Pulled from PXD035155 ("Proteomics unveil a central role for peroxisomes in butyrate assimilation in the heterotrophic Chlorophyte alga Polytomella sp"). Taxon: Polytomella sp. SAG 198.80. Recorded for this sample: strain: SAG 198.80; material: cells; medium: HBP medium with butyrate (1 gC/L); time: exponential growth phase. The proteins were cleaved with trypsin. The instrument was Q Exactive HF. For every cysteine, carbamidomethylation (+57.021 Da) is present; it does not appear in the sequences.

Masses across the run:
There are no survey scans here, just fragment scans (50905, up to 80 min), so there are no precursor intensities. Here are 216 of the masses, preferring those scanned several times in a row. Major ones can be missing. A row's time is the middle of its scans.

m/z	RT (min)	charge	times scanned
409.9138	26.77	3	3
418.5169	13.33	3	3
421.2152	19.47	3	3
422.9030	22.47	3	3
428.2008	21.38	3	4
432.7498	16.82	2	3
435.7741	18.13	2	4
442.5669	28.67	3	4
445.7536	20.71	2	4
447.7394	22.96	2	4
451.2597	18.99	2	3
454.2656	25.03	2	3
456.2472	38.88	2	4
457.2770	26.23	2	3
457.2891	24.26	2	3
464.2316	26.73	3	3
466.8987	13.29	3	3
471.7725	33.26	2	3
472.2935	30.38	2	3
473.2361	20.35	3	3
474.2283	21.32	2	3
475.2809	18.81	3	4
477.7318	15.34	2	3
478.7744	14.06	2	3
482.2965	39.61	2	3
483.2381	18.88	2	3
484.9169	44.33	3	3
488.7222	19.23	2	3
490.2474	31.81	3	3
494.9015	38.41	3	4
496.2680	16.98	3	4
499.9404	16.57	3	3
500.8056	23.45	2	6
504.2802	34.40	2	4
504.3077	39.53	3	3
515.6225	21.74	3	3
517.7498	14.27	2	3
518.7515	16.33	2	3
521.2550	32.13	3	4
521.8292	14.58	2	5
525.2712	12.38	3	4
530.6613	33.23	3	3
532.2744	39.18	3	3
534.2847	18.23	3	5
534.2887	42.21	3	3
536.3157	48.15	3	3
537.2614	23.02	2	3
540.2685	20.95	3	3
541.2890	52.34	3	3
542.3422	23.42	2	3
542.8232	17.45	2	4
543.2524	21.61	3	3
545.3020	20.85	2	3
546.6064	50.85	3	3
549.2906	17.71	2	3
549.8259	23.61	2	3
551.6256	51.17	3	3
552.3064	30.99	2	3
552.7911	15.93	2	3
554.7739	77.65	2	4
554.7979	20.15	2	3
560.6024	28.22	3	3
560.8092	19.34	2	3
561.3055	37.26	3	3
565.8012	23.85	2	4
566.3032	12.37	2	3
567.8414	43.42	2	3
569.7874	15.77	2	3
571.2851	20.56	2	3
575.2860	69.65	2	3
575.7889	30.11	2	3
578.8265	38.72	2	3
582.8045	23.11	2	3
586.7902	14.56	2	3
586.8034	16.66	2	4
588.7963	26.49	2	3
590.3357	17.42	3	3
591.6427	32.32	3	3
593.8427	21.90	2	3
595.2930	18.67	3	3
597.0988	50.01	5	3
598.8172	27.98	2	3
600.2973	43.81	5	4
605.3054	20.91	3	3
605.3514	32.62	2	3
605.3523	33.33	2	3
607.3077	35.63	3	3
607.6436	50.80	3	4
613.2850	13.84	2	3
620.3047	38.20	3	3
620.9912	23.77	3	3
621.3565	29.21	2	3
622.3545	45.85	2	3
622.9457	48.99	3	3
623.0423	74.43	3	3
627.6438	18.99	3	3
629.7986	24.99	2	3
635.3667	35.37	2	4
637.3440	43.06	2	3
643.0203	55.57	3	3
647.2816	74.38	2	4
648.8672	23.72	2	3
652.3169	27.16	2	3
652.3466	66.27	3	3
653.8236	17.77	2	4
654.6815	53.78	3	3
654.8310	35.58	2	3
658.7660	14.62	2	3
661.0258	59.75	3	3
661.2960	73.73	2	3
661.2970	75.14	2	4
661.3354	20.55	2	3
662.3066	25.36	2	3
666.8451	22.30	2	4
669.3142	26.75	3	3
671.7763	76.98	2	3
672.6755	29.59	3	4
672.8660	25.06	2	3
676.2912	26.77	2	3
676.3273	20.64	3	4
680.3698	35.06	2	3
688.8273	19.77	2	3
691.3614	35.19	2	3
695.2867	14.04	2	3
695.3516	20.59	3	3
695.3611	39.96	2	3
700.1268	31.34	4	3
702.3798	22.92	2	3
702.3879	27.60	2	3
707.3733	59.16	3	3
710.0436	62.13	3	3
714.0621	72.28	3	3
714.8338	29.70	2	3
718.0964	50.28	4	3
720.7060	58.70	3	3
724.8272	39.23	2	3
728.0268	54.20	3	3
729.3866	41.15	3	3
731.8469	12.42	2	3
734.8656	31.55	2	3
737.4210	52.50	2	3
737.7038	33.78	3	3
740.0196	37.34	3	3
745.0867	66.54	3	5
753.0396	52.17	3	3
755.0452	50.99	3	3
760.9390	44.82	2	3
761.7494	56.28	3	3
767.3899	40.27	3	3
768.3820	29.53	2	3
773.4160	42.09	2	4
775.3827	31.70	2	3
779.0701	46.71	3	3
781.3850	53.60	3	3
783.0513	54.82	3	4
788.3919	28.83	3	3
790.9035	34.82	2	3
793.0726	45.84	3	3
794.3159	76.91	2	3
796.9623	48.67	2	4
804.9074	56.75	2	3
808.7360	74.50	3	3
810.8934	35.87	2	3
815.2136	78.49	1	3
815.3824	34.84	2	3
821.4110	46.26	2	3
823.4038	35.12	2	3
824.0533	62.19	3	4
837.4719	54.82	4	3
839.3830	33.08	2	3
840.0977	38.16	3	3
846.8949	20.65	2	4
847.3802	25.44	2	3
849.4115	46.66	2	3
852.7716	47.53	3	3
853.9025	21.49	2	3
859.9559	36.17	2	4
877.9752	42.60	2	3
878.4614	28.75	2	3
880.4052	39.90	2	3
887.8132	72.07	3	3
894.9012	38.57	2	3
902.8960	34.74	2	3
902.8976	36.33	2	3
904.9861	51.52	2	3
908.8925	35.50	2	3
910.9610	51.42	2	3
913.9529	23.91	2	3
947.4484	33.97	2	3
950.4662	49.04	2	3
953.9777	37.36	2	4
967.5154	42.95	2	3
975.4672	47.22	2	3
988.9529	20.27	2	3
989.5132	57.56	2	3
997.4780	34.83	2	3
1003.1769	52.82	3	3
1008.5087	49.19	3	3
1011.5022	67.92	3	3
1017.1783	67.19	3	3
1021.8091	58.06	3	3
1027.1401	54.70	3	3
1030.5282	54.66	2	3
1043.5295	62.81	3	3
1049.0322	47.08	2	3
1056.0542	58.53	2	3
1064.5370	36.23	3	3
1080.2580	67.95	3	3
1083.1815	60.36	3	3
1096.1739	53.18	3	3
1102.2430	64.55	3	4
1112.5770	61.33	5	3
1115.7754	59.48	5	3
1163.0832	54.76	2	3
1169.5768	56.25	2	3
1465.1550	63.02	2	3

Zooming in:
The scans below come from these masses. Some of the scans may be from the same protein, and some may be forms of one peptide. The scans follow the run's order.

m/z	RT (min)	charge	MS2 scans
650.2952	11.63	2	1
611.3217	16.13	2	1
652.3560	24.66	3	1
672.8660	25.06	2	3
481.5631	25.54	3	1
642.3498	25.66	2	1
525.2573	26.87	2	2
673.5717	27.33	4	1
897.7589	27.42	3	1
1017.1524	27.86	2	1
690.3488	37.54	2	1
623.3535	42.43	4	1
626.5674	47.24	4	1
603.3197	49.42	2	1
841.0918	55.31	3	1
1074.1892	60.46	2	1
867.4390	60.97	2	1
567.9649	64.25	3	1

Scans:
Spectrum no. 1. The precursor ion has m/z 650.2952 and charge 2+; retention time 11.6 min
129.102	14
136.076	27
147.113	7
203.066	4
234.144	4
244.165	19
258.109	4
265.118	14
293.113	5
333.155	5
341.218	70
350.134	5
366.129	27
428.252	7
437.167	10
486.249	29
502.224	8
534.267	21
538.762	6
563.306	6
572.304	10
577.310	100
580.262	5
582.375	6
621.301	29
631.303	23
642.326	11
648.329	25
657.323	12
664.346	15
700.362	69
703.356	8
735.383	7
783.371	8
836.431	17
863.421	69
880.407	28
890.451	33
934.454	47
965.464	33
Suggested sequence: SDYAYGASGSPPK (prob. 99%)
Labelled peaks:
129.102	14	y1-H2O
136.076	27	imm. Y
147.113	7	y1
203.066	4	b2
234.144	4	unknown
244.165	19	y2
258.109	4	unknown
265.118	14	unknown
293.113	5	unknown
333.155	5	unknown
341.218	70	y3
350.134	5	internal DYA
366.129	27	b3
428.252	7	y4
437.167	10	b4
486.249	29	unknown
502.224	8	unknown
534.267	21	unknown
538.762	6	unknown
563.306	6	unknown
572.304	10	y6
577.310	100	unknown
580.262	5	unknown
582.375	6	unknown
621.301	29	unknown
631.303	23	unknown
642.326	11	unknown
648.329	25	unknown
657.323	12	unknown
664.346	15	unknown
700.362	69	y8
703.356	8	unknown
735.383	7	unknown
783.371	8	unknown
836.431	17	unknown
863.421	69	y9
880.407	28	unknown
890.451	33	unknown
934.454	47	y10
965.464	33	unknown

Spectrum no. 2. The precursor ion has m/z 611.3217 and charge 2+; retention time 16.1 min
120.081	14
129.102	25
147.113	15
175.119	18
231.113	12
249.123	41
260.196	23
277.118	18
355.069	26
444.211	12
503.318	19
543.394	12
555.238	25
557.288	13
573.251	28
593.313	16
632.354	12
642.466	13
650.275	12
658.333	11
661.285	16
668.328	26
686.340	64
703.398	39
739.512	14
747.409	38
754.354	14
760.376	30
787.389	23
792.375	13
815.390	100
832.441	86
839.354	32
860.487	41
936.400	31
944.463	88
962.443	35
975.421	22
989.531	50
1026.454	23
Suggested sequence: EFLEAEKDIK (prob. 99%)
Labelled peaks:
120.081	14	imm. F
129.102	25	y1-H2O
147.113	15	y1
175.119	18	unknown
231.113	12	unknown
249.123	41	a2
260.196	23	y2
277.118	18	b2
355.069	26	unknown
444.211	12	internal AEKD
503.318	19	y4
543.394	12	unknown
555.238	25	unknown
557.288	13	unknown
573.251	28	unknown
593.313	16	unknown
632.354	12	y5
642.466	13	unknown
650.275	12	unknown
658.333	11	unknown
661.285	16	unknown
668.328	26	unknown
686.340	64	unknown
703.398	39	y6
739.512	14	unknown
747.409	38	unknown
754.354	14	unknown
760.376	30	unknown
787.389	23	unknown
792.375	13	unknown
815.390	100	unknown
832.441	86	y7
839.354	32	unknown
860.487	41	unknown
936.400	31	unknown
944.463	88	unknown
962.443	35	b8
975.421	22	unknown
989.531	50	unknown
1026.454	23	unknown

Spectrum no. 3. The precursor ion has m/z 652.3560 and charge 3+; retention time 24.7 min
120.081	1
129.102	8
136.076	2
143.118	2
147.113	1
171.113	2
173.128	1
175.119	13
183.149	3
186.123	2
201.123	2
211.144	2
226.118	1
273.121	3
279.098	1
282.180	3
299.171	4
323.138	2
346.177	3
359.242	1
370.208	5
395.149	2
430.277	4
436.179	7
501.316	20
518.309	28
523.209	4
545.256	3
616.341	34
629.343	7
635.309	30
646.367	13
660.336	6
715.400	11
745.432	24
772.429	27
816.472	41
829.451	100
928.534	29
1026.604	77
Suggested sequence: AVQALSKEEAVGGVDAALAR (prob. 99%)
Labelled peaks:
120.081	1	unknown
129.102	8	unknown
136.076	2	unknown
143.118	2	a2
147.113	1	unknown
171.113	2	b2
173.128	1	internal LS-CO
175.119	13	y1
183.149	3	unknown
186.123	2	unknown
201.123	2	internal LS
211.144	2	unknown
226.118	1	unknown
273.121	3	unknown
279.098	1	unknown
282.180	3	unknown
299.171	4	b3
323.138	2	unknown
346.177	3	unknown
359.242	1	y3
370.208	5	b4
395.149	2	unknown
430.277	4	y4
436.179	7	unknown
501.316	20	y5
518.309	28	unknown
523.209	4	unknown
545.256	3	unknown
616.341	34	y6
629.343	7	unknown
635.309	30	unknown
646.367	13	unknown
660.336	6	unknown
715.400	11	unknown
745.432	24	unknown
772.429	27	y8
816.472	41	unknown
829.451	100	y9
928.534	29	unknown
1026.604	77	unknown
Likely co-fragmented peptide: KAM(+15.99)EALNNKDFDGKPLAVQPFVR (4+), giving y4 (518.31), y5 (646.37), b6 (660.34), y6 (745.43), y7 (816.47), y9 (1026.60)

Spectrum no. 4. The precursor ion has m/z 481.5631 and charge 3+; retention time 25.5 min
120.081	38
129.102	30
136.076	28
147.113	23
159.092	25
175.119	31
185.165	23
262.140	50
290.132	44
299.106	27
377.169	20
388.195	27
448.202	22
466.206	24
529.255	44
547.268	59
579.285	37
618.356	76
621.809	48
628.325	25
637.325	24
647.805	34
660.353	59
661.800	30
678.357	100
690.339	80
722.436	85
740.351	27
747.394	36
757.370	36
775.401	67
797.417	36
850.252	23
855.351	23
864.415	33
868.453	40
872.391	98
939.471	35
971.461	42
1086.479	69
Suggested sequence: MWDAAAHLVADDK (prob. 99%)
Labelled peaks:
120.081	38	unknown
129.102	30	y1-H2O
136.076	28	unknown
147.113	23	y1
159.092	25	imm. W
175.119	31	unknown
185.165	23	unknown
262.140	50	y2
290.132	44	a2
299.106	27	unknown
377.169	20	y3
388.195	27	unknown
448.202	22	y4
466.206	24	unknown
529.255	44	y5-H2O
547.268	59	y5
579.285	37	unknown
618.356	76	unknown
621.809	48	unknown
628.325	25	unknown
637.325	24	unknown
647.805	34	y12-NH3²⁺
660.353	59	y6
661.800	30	unknown
678.357	100	unknown
690.339	80	unknown
722.436	85	unknown
740.351	27	unknown
747.394	36	unknown
757.370	36	unknown
775.401	67	unknown
797.417	36	y7
850.252	23	unknown
855.351	23	unknown
864.415	33	unknown
868.453	40	y8
872.391	98	unknown
939.471	35	y9
971.461	42	unknown
1086.479	69	unknown
Likely co-fragmented peptide: AAIVDVDEVMNHK (3+), giving y5 (628.33), y6 (757.37), y7 (872.39), y8 (971.46)

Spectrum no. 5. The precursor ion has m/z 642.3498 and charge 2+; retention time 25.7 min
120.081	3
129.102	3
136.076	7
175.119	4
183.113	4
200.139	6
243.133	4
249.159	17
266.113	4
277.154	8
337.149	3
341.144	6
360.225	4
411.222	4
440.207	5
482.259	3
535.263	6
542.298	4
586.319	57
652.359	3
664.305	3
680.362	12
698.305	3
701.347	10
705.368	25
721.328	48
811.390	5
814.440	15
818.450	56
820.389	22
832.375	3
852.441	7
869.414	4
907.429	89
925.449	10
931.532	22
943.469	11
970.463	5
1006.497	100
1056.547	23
Suggested sequence: QVLELDPENVK (prob. 90%)
Labelled peaks:
120.081	3	unknown
129.102	3	y1-H2O
136.076	7	unknown
175.119	4	unknown
183.113	4	unknown
200.139	6	a2
243.133	4	unknown
249.159	17	unknown
266.113	4	unknown
277.154	8	unknown
337.149	3	unknown
341.144	6	internal PEN
360.225	4	y3
411.222	4	unknown
440.207	5	unknown
482.259	3	unknown
535.263	6	unknown
542.298	4	unknown
586.319	57	y5
652.359	3	unknown
664.305	3	unknown
680.362	12	b6-H2O
698.305	3	unknown
701.347	10	y6
705.368	25	unknown
721.328	48	unknown
811.390	5	unknown
814.440	15	y7
818.450	56	unknown
820.389	22	unknown
832.375	3	unknown
852.441	7	unknown
869.414	4	unknown
907.429	89	b8-NH3
925.449	10	y8-H2O
931.532	22	unknown
943.469	11	y8
970.463	5	unknown
1006.497	100	unknown
1056.547	23	y9

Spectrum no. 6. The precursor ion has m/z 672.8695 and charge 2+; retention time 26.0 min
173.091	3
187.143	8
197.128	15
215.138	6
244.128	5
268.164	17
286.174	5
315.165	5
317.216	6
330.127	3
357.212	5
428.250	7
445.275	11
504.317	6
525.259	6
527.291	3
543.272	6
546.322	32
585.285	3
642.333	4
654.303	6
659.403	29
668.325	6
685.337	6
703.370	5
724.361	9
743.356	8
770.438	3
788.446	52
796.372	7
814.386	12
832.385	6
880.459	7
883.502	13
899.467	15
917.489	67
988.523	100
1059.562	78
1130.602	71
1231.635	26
Suggested sequence: LTAAAEELTQAVK (prob. 99%)
Labelled peaks:
173.091	3	internal TA
187.143	8	a2
197.128	15	b2-H2O
215.138	6	b2
244.128	5	internal TAA
268.164	17	b3-H2O
286.174	5	b3
315.165	5	internal TAAA
317.216	6	y3
330.127	3	internal AEE
357.212	5	b4
428.250	7	b5
445.275	11	y4
504.317	6	unknown
525.259	6	unknown
527.291	3	unknown
543.272	6	unknown
546.322	32	y5
585.285	3	unknown
642.333	4	unknown
654.303	6	unknown
659.403	29	y6
668.325	6	b7-H2O
685.337	6	unknown
703.370	5	unknown
724.361	9	unknown
743.356	8	unknown
770.438	3	y7-H2O
788.446	52	y7
796.372	7	unknown
814.386	12	unknown
832.385	6	unknown
880.459	7	unknown
883.502	13	unknown
899.467	15	unknown
917.489	67	y8
988.523	100	y9
1059.562	78	y10
1130.602	71	y11
1231.635	26	y12

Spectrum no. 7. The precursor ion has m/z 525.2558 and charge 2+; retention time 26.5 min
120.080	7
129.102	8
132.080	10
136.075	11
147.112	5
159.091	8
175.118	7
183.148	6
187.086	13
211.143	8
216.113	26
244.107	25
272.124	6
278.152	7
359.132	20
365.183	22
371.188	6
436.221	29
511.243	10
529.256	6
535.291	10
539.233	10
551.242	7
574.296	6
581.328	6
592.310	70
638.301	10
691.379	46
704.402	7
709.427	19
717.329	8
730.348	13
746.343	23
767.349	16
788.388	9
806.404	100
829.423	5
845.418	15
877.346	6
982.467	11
Suggested sequence: GWDVGVASMK (prob. 99%)
Labelled peaks:
120.080	7	unknown
129.102	8	y1-H2O
132.080	10	unknown
136.075	11	unknown
147.112	5	y1
159.091	8	imm. W
175.118	7	unknown
183.148	6	unknown
187.086	13	unknown
211.143	8	unknown
216.113	26	a2
244.107	25	b2
272.124	6	internal DVG
278.152	7	y2
359.132	20	b3
365.183	22	y3
371.188	6	internal DVGV
436.221	29	y4
511.243	10	unknown
529.256	6	unknown
535.291	10	y5
539.233	10	unknown
551.242	7	unknown
574.296	6	y6-H2O
581.328	6	unknown
592.310	70	y6
638.301	10	unknown
691.379	46	y7
704.402	7	unknown
709.427	19	unknown
717.329	8	unknown
730.348	13	unknown
746.343	23	unknown
767.349	16	unknown
788.388	9	y8-H2O
806.404	100	y8
829.423	5	unknown
845.418	15	unknown
877.346	6	unknown
982.467	11	unknown

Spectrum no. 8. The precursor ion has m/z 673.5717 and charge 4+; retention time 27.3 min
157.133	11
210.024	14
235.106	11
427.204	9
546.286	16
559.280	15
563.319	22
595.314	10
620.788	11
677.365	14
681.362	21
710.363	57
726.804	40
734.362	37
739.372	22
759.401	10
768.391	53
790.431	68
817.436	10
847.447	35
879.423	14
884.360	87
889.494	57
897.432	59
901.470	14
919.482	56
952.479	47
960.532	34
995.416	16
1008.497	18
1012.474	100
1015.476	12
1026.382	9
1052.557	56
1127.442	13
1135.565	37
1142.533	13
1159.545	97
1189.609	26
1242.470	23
Suggested sequence: GSSDESPQSGDKVEVHYVGTLLDGSK (prob. 90%)
Labelled peaks:
157.133	11	unknown
210.024	14	unknown
235.106	11	unknown
427.204	9	unknown
546.286	16	unknown
559.280	15	unknown
563.319	22	unknown
595.314	10	y11²⁺
620.788	11	unknown
677.365	14	unknown
681.362	21	unknown
710.363	57	y20³⁺
726.804	40	unknown
734.362	37	unknown
739.372	22	y21³⁺
759.401	10	unknown
768.391	53	unknown
790.431	68	y8
817.436	10	unknown
847.447	35	unknown
879.423	14	unknown
884.360	87	unknown
889.494	57	y9
897.432	59	unknown
901.470	14	unknown
919.482	56	unknown
952.479	47	y18²⁺
960.532	34	unknown
995.416	16	unknown
1008.497	18	unknown
1012.474	100	unknown
1015.476	12	unknown
1026.382	9	unknown
1052.557	56	y10
1127.442	13	unknown
1135.565	37	unknown
1142.533	13	unknown
1159.545	97	unknown
1189.609	26	y11
1242.470	23	unknown

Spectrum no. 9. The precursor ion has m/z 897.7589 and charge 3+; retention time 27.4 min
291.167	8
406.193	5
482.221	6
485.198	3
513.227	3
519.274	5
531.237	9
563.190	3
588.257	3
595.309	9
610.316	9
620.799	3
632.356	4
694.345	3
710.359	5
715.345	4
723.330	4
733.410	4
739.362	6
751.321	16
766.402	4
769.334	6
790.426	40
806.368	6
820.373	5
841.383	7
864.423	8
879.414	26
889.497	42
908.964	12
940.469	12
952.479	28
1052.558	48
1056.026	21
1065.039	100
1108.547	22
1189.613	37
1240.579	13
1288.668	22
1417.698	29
Same neutral mass as scan 8, at another charge and at about the same time. The peaks in common include scan 8's y8, y9, y10, y11, y11²⁺ and y18²⁺.
Suggested sequence: GSSDESPQSGDKVEVHYVGTLLDGSK (prob. 99%)
Labelled peaks:
291.167	8	y3
406.193	5	y4
482.221	6	unknown
485.198	3	internal PQSGD
513.227	3	unknown
519.274	5	y5
531.237	9	unknown
563.190	3	b6
588.257	3	unknown
595.309	9	y11²⁺
610.316	9	unknown
620.799	3	unknown
632.356	4	y6
694.345	3	unknown
710.359	5	unknown
715.345	4	unknown
723.330	4	unknown
733.410	4	y7
739.362	6	unknown
751.321	16	unknown
766.402	4	unknown
769.334	6	unknown
790.426	40	y8
806.368	6	unknown
820.373	5	b16²⁺
841.383	7	unknown
864.423	8	unknown
879.414	26	unknown
889.497	42	y9
908.964	12	y17²⁺
940.469	12	unknown
952.479	28	y18²⁺
1052.558	48	y10
1056.026	21	y20-H2O²⁺
1065.039	100	y20²⁺
1108.547	22	y21²⁺
1189.613	37	y11
1240.579	13	unknown
1288.668	22	y12
1417.698	29	y13

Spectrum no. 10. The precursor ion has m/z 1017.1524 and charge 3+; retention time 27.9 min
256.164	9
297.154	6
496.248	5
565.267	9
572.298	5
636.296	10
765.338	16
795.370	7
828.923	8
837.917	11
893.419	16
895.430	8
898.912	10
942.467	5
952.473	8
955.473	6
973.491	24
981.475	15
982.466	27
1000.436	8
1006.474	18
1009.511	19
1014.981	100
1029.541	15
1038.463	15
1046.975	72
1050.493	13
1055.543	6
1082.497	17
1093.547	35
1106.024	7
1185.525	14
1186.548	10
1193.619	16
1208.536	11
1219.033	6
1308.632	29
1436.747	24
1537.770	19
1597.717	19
Suggested sequence: unassigned

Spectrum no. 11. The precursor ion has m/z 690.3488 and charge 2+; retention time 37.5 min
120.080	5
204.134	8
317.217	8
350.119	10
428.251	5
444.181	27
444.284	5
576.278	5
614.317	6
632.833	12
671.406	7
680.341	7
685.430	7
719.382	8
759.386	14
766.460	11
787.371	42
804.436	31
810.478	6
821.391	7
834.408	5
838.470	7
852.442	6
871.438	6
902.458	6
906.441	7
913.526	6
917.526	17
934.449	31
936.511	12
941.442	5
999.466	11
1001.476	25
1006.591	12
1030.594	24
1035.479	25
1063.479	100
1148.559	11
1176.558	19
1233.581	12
Suggested sequence: DRGDPFVFELGK (prob. 99%)
Labelled peaks:
120.080	5	imm. F
204.134	8	y2
317.217	8	y3
350.119	10	unknown
428.251	5	y4-H2O
444.181	27	b4
444.284	5	unknown
576.278	5	unknown
614.317	6	unknown
632.833	12	y11²⁺
671.406	7	unknown
680.341	7	unknown
685.430	7	unknown
719.382	8	unknown
759.386	14	unknown
766.460	11	unknown
787.371	42	b7
804.436	31	unknown
810.478	6	unknown
821.391	7	unknown
834.408	5	unknown
838.470	7	unknown
852.442	6	unknown
871.438	6	unknown
902.458	6	unknown
906.441	7	unknown
913.526	6	unknown
917.526	17	unknown
934.449	31	unknown
936.511	12	y8
941.442	5	unknown
999.466	11	unknown
1001.476	25	unknown
1006.591	12	unknown
1030.594	24	unknown
1035.479	25	a9
1063.479	100	b9
1148.559	11	a10
1176.558	19	b10
1233.581	12	b11

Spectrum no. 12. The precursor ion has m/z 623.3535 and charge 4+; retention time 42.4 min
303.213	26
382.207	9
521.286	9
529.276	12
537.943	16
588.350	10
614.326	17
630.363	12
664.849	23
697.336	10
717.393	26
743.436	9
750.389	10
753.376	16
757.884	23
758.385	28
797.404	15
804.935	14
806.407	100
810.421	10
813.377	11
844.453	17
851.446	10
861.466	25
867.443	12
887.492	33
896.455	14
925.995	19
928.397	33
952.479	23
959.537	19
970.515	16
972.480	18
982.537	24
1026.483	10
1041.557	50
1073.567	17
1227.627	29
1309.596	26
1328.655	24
Suggested sequence: IQATLLEIHRLENVTEDGLVVK (prob. 90%)
Labelled peaks:
303.213	26	unknown
382.207	9	unknown
521.286	9	unknown
529.276	12	unknown
537.943	16	unknown
588.350	10	b10²⁺
614.326	17	unknown
630.363	12	unknown
664.849	23	unknown
697.336	10	unknown
717.393	26	unknown
743.436	9	unknown
750.389	10	unknown
753.376	16	unknown
757.884	23	unknown
758.385	28	unknown
797.404	15	unknown
804.935	14	y14²⁺
806.407	100	unknown
810.421	10	unknown
813.377	11	unknown
844.453	17	unknown
851.446	10	unknown
861.466	25	y15²⁺
867.443	12	unknown
887.492	33	unknown
896.455	14	unknown
925.995	19	y16²⁺
928.397	33	unknown
952.479	23	unknown
959.537	19	y9
970.515	16	unknown
972.480	18	unknown
982.537	24	y17²⁺
1026.483	10	unknown
1041.557	50	unknown
1073.567	17	y10
1227.627	29	unknown
1309.596	26	unknown
1328.655	24	unknown

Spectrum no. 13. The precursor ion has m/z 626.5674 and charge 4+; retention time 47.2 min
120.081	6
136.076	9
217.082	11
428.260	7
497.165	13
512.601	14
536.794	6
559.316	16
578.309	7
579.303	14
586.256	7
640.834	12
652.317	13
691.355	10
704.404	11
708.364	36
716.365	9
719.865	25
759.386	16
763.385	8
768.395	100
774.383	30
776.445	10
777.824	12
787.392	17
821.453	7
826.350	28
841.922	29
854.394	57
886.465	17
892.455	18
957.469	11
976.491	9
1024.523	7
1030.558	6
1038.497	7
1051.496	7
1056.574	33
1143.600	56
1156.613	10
Suggested sequence: SEVAALSYFPGTHSGIVAHWFAR (prob. 99%)
Labelled peaks:
120.081	6	imm. F
136.076	9	imm. Y
217.082	11	b2
428.260	7	unknown
497.165	13	unknown
512.601	14	y14³⁺
536.794	6	unknown
559.316	16	unknown
578.309	7	unknown
579.303	14	y4
586.256	7	unknown
640.834	12	y11²⁺
652.317	13	unknown
691.355	10	y12²⁺
704.404	11	unknown
708.364	36	unknown
716.365	9	y5
719.865	25	y13²⁺
759.386	16	y14-H2O²⁺
763.385	8	unknown
768.395	100	y14²⁺
774.383	30	unknown
776.445	10	unknown
777.824	12	unknown
787.392	17	y6
821.453	7	unknown
826.350	28	unknown
841.922	29	y15²⁺
854.394	57	unknown
886.465	17	y7
892.455	18	unknown
957.469	11	unknown
976.491	9	unknown
1024.523	7	unknown
1030.558	6	unknown
1038.497	7	unknown
1051.496	7	unknown
1056.574	33	y9
1143.600	56	y10
1156.613	10	unknown

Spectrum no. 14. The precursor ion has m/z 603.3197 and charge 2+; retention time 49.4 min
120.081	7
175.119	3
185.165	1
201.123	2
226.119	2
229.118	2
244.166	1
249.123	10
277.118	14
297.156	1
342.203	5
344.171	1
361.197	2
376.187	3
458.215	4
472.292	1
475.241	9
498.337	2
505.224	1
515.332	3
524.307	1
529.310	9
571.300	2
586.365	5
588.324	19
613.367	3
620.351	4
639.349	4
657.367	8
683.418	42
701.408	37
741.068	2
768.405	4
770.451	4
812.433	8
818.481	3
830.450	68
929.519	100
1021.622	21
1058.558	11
Suggested sequence: FEVELLNWR (prob. 99%)
Labelled peaks:
120.081	7	imm. F
175.119	3	y1
185.165	1	unknown
201.123	2	internal EV-CO
226.119	2	unknown
229.118	2	internal EV
244.166	1	unknown
249.123	10	a2
277.118	14	b2
297.156	1	unknown
342.203	5	internal VEL
344.171	1	y2-NH3
361.197	2	y2
376.187	3	b3
458.215	4	y3-NH3
472.292	1	unknown
475.241	9	y3
498.337	2	unknown
505.224	1	b4
515.332	3	unknown
524.307	1	unknown
529.310	9	unknown
571.300	2	y4-NH3
586.365	5	unknown
588.324	19	y4
613.367	3	unknown
620.351	4	unknown
639.349	4	unknown
657.367	8	unknown
683.418	42	unknown
701.408	37	y5
741.068	2	unknown
768.405	4	unknown
770.451	4	unknown
812.433	8	y6-H2O
818.481	3	unknown
830.450	68	y6
929.519	100	y7
1021.622	21	unknown
1058.558	11	y8

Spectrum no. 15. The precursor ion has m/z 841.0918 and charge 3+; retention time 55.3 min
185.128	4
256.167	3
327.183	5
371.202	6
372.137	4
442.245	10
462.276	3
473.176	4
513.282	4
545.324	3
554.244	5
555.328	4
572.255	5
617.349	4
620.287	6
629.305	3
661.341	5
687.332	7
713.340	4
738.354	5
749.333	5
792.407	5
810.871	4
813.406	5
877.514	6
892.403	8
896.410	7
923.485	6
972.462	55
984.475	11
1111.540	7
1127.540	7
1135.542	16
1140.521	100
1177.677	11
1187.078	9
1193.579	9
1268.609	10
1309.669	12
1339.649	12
Suggested sequence: LAAWLAIAADADAKPFFETGEEGK (prob. 90%)
Labelled peaks:
185.128	4	b2
256.167	3	b3
327.183	5	unknown
371.202	6	unknown
372.137	4	unknown
442.245	10	b4
462.276	3	unknown
473.176	4	unknown
513.282	4	unknown
545.324	3	unknown
554.244	5	unknown
555.328	4	b5
572.255	5	unknown
617.349	4	unknown
620.287	6	y6
629.305	3	unknown
661.341	5	unknown
687.332	7	unknown
713.340	4	unknown
738.354	5	unknown
749.333	5	y7
792.407	5	unknown
810.871	4	unknown
813.406	5	unknown
877.514	6	unknown
892.403	8	unknown
896.410	7	y8
923.485	6	unknown
972.462	55	unknown
984.475	11	unknown
1111.540	7	unknown
1127.540	7	unknown
1135.542	16	unknown
1140.521	100	y10
1177.677	11	unknown
1187.078	9	unknown
1193.579	9	unknown
1268.609	10	y11
1309.669	12	unknown
1339.649	12	y12

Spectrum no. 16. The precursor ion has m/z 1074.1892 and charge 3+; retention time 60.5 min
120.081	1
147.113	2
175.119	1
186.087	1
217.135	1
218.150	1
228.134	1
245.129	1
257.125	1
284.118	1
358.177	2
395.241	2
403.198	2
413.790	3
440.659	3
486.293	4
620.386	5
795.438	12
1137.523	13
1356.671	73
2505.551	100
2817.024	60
Suggested sequence: no reliable match

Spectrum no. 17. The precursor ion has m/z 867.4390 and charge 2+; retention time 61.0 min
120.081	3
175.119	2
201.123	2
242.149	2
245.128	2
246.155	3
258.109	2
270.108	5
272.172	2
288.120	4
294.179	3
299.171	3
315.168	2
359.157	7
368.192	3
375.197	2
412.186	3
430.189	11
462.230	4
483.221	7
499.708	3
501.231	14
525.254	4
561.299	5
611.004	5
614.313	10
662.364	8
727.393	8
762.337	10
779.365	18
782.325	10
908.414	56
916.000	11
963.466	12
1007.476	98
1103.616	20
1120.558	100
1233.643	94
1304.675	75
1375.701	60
Suggested sequence: DTAAAALLVEW(+31.99)VSEAR (prob. 90%)
Labelled peaks:
120.081	3	unknown
175.119	2	y1
201.123	2	unknown
242.149	2	unknown
245.128	2	unknown
246.155	3	y2
258.109	2	unknown
270.108	5	b3-H2O
272.172	2	unknown
288.120	4	b3
294.179	3	unknown
299.171	3	unknown
315.168	2	internal TAAA
359.157	7	b4
368.192	3	unknown
375.197	2	y3
412.186	3	b5-H2O
430.189	11	b5
462.230	4	y4
483.221	7	b6-H2O
499.708	3	unknown
501.231	14	b6
525.254	4	unknown
561.299	5	y5
611.004	5	unknown
614.313	10	b7
662.364	8	unknown
727.393	8	b8
762.337	10	y6-NH3
779.365	18	y6
782.325	10	unknown
908.414	56	y7
916.000	11	unknown
963.466	12	unknown
1007.476	98	y8
1103.616	20	unknown
1120.558	100	y9
1233.643	94	y10
1304.675	75	y11
1375.701	60	y12

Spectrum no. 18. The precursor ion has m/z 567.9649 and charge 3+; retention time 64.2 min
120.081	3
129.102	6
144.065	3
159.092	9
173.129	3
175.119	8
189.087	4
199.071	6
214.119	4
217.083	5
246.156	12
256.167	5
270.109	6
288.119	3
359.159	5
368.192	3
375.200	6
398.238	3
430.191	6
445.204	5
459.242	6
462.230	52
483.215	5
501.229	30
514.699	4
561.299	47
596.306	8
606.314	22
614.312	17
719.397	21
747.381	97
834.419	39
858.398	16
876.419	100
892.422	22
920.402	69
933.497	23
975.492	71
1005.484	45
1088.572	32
Compared with scan 17, the neutral mass is about 31.99 Da lighter. The peaks in common include that scan's b5, b6, b7, y1, y2, y3, y4 and y5. Shifted by that mass: that scan's y6 to 747.38, y7 to 876.42, y8 to 975.49, y9 to 1088.57.
Suggested sequence: DTAAAALLVEWVSEAR (prob. 99%)
Labelled peaks:
120.081	3	unknown
129.102	6	unknown
144.065	3	unknown
159.092	9	imm. W
173.129	3	unknown
175.119	8	y1
189.087	4	a2
199.071	6	b2-H2O
214.119	4	internal AAA
217.083	5	b2
246.156	12	y2
256.167	5	internal AAL
270.109	6	b3-H2O
288.119	3	b3
359.159	5	b4
368.192	3	unknown
375.200	6	y3
398.238	3	unknown
430.191	6	b5
445.204	5	y4-NH3
459.242	6	unknown
462.230	52	y4
483.215	5	b6-H2O
501.229	30	b6
514.699	4	unknown
561.299	47	y5
596.306	8	b7-H2O
606.314	22	unknown
614.312	17	b7
719.397	21	unknown
747.381	97	y6
834.419	39	unknown
858.398	16	y7-H2O
876.419	100	y7
892.422	22	unknown
920.402	69	unknown
933.497	23	unknown
975.492	71	y8
1005.484	45	unknown
1088.572	32	y9

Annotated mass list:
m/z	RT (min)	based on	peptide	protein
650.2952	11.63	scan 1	SDYAYGASGSPPK	peptidylprolyl isomerase (A0A7S0UYM0)
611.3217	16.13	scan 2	EFLEAEKDIK	peptidylprolyl isomerase (A0A7S0UYM0)
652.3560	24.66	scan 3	AVQALSKEEAVGGVDAALAR	MICOS complex subunit MIC60 (A0A6U0VF67)
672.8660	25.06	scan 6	LTAAAEELTQAVK	MICOS complex subunit MIC60 (A0A6U0VF67)
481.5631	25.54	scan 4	MWDAAAHLVADDK	peptidylprolyl isomerase (A0A7S0UYM0)
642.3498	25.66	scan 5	QVLELDPENVK	peptidylprolyl isomerase (A0A7S0UYM0)
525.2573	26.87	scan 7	GWDVGVASMK	peptidylprolyl isomerase (A0A7S0UYM0)
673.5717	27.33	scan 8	GSSDESPQSGDKVEVHYVGTLLDGSK	peptidylprolyl isomerase (A0A7S0UYM0)
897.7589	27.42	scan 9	GSSDESPQSGDKVEVHYVGTLLDGSK	peptidylprolyl isomerase (A0A7S0UYM0)
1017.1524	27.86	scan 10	unassigned	-
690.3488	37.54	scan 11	DRGDPFVFELGK	peptidylprolyl isomerase (A0A7S0UYM0)
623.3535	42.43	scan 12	IQATLLEIHRLENVTEDGLVVK	peptidylprolyl isomerase (A0A7S0UYM0)
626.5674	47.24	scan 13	SEVAALSYFPGTHSGIVAHWFAR	MICOS complex subunit MIC60 (A0A6U0VF67)
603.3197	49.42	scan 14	FEVELLNWR	peptidylprolyl isomerase (A0A7S0UYM0)
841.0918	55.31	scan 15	LAAWLAIAADADAKPFFETGEEGK	peptidylprolyl isomerase (A0A7S0UYM0)
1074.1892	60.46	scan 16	unassigned	-
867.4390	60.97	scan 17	DTAAAALLVEW(+31.99)VSEAR	MICOS complex subunit MIC60 (A0A6U0VF67)
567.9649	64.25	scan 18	DTAAAALLVEWVSEAR	MICOS complex subunit MIC60 (A0A6U0VF67)

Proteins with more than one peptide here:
- Scans 1, 2, 4, 5, 7, 8, 9, 11, 12, 14 and 15: 10 peptides of peptidylprolyl isomerase (PPAR00522_LOCUS7762, A0A7S0UYM0, Polytomella parva). These scans cover residues 52-77, 83-94, 100-109, 120-132, 141-149, 184-207, 261-282, 431-443, 483-493 and 507-516 of its 555 residues.
- Scans 3, 6, 13, 17 and 18: 4 peptides of MICOS complex subunit MIC60 (PPAR00522_LOCUS10287, A0A6U0VF67, Polytomella parva). These scans cover residues 303-325, 337-356 and 366-394 of its 420 residues.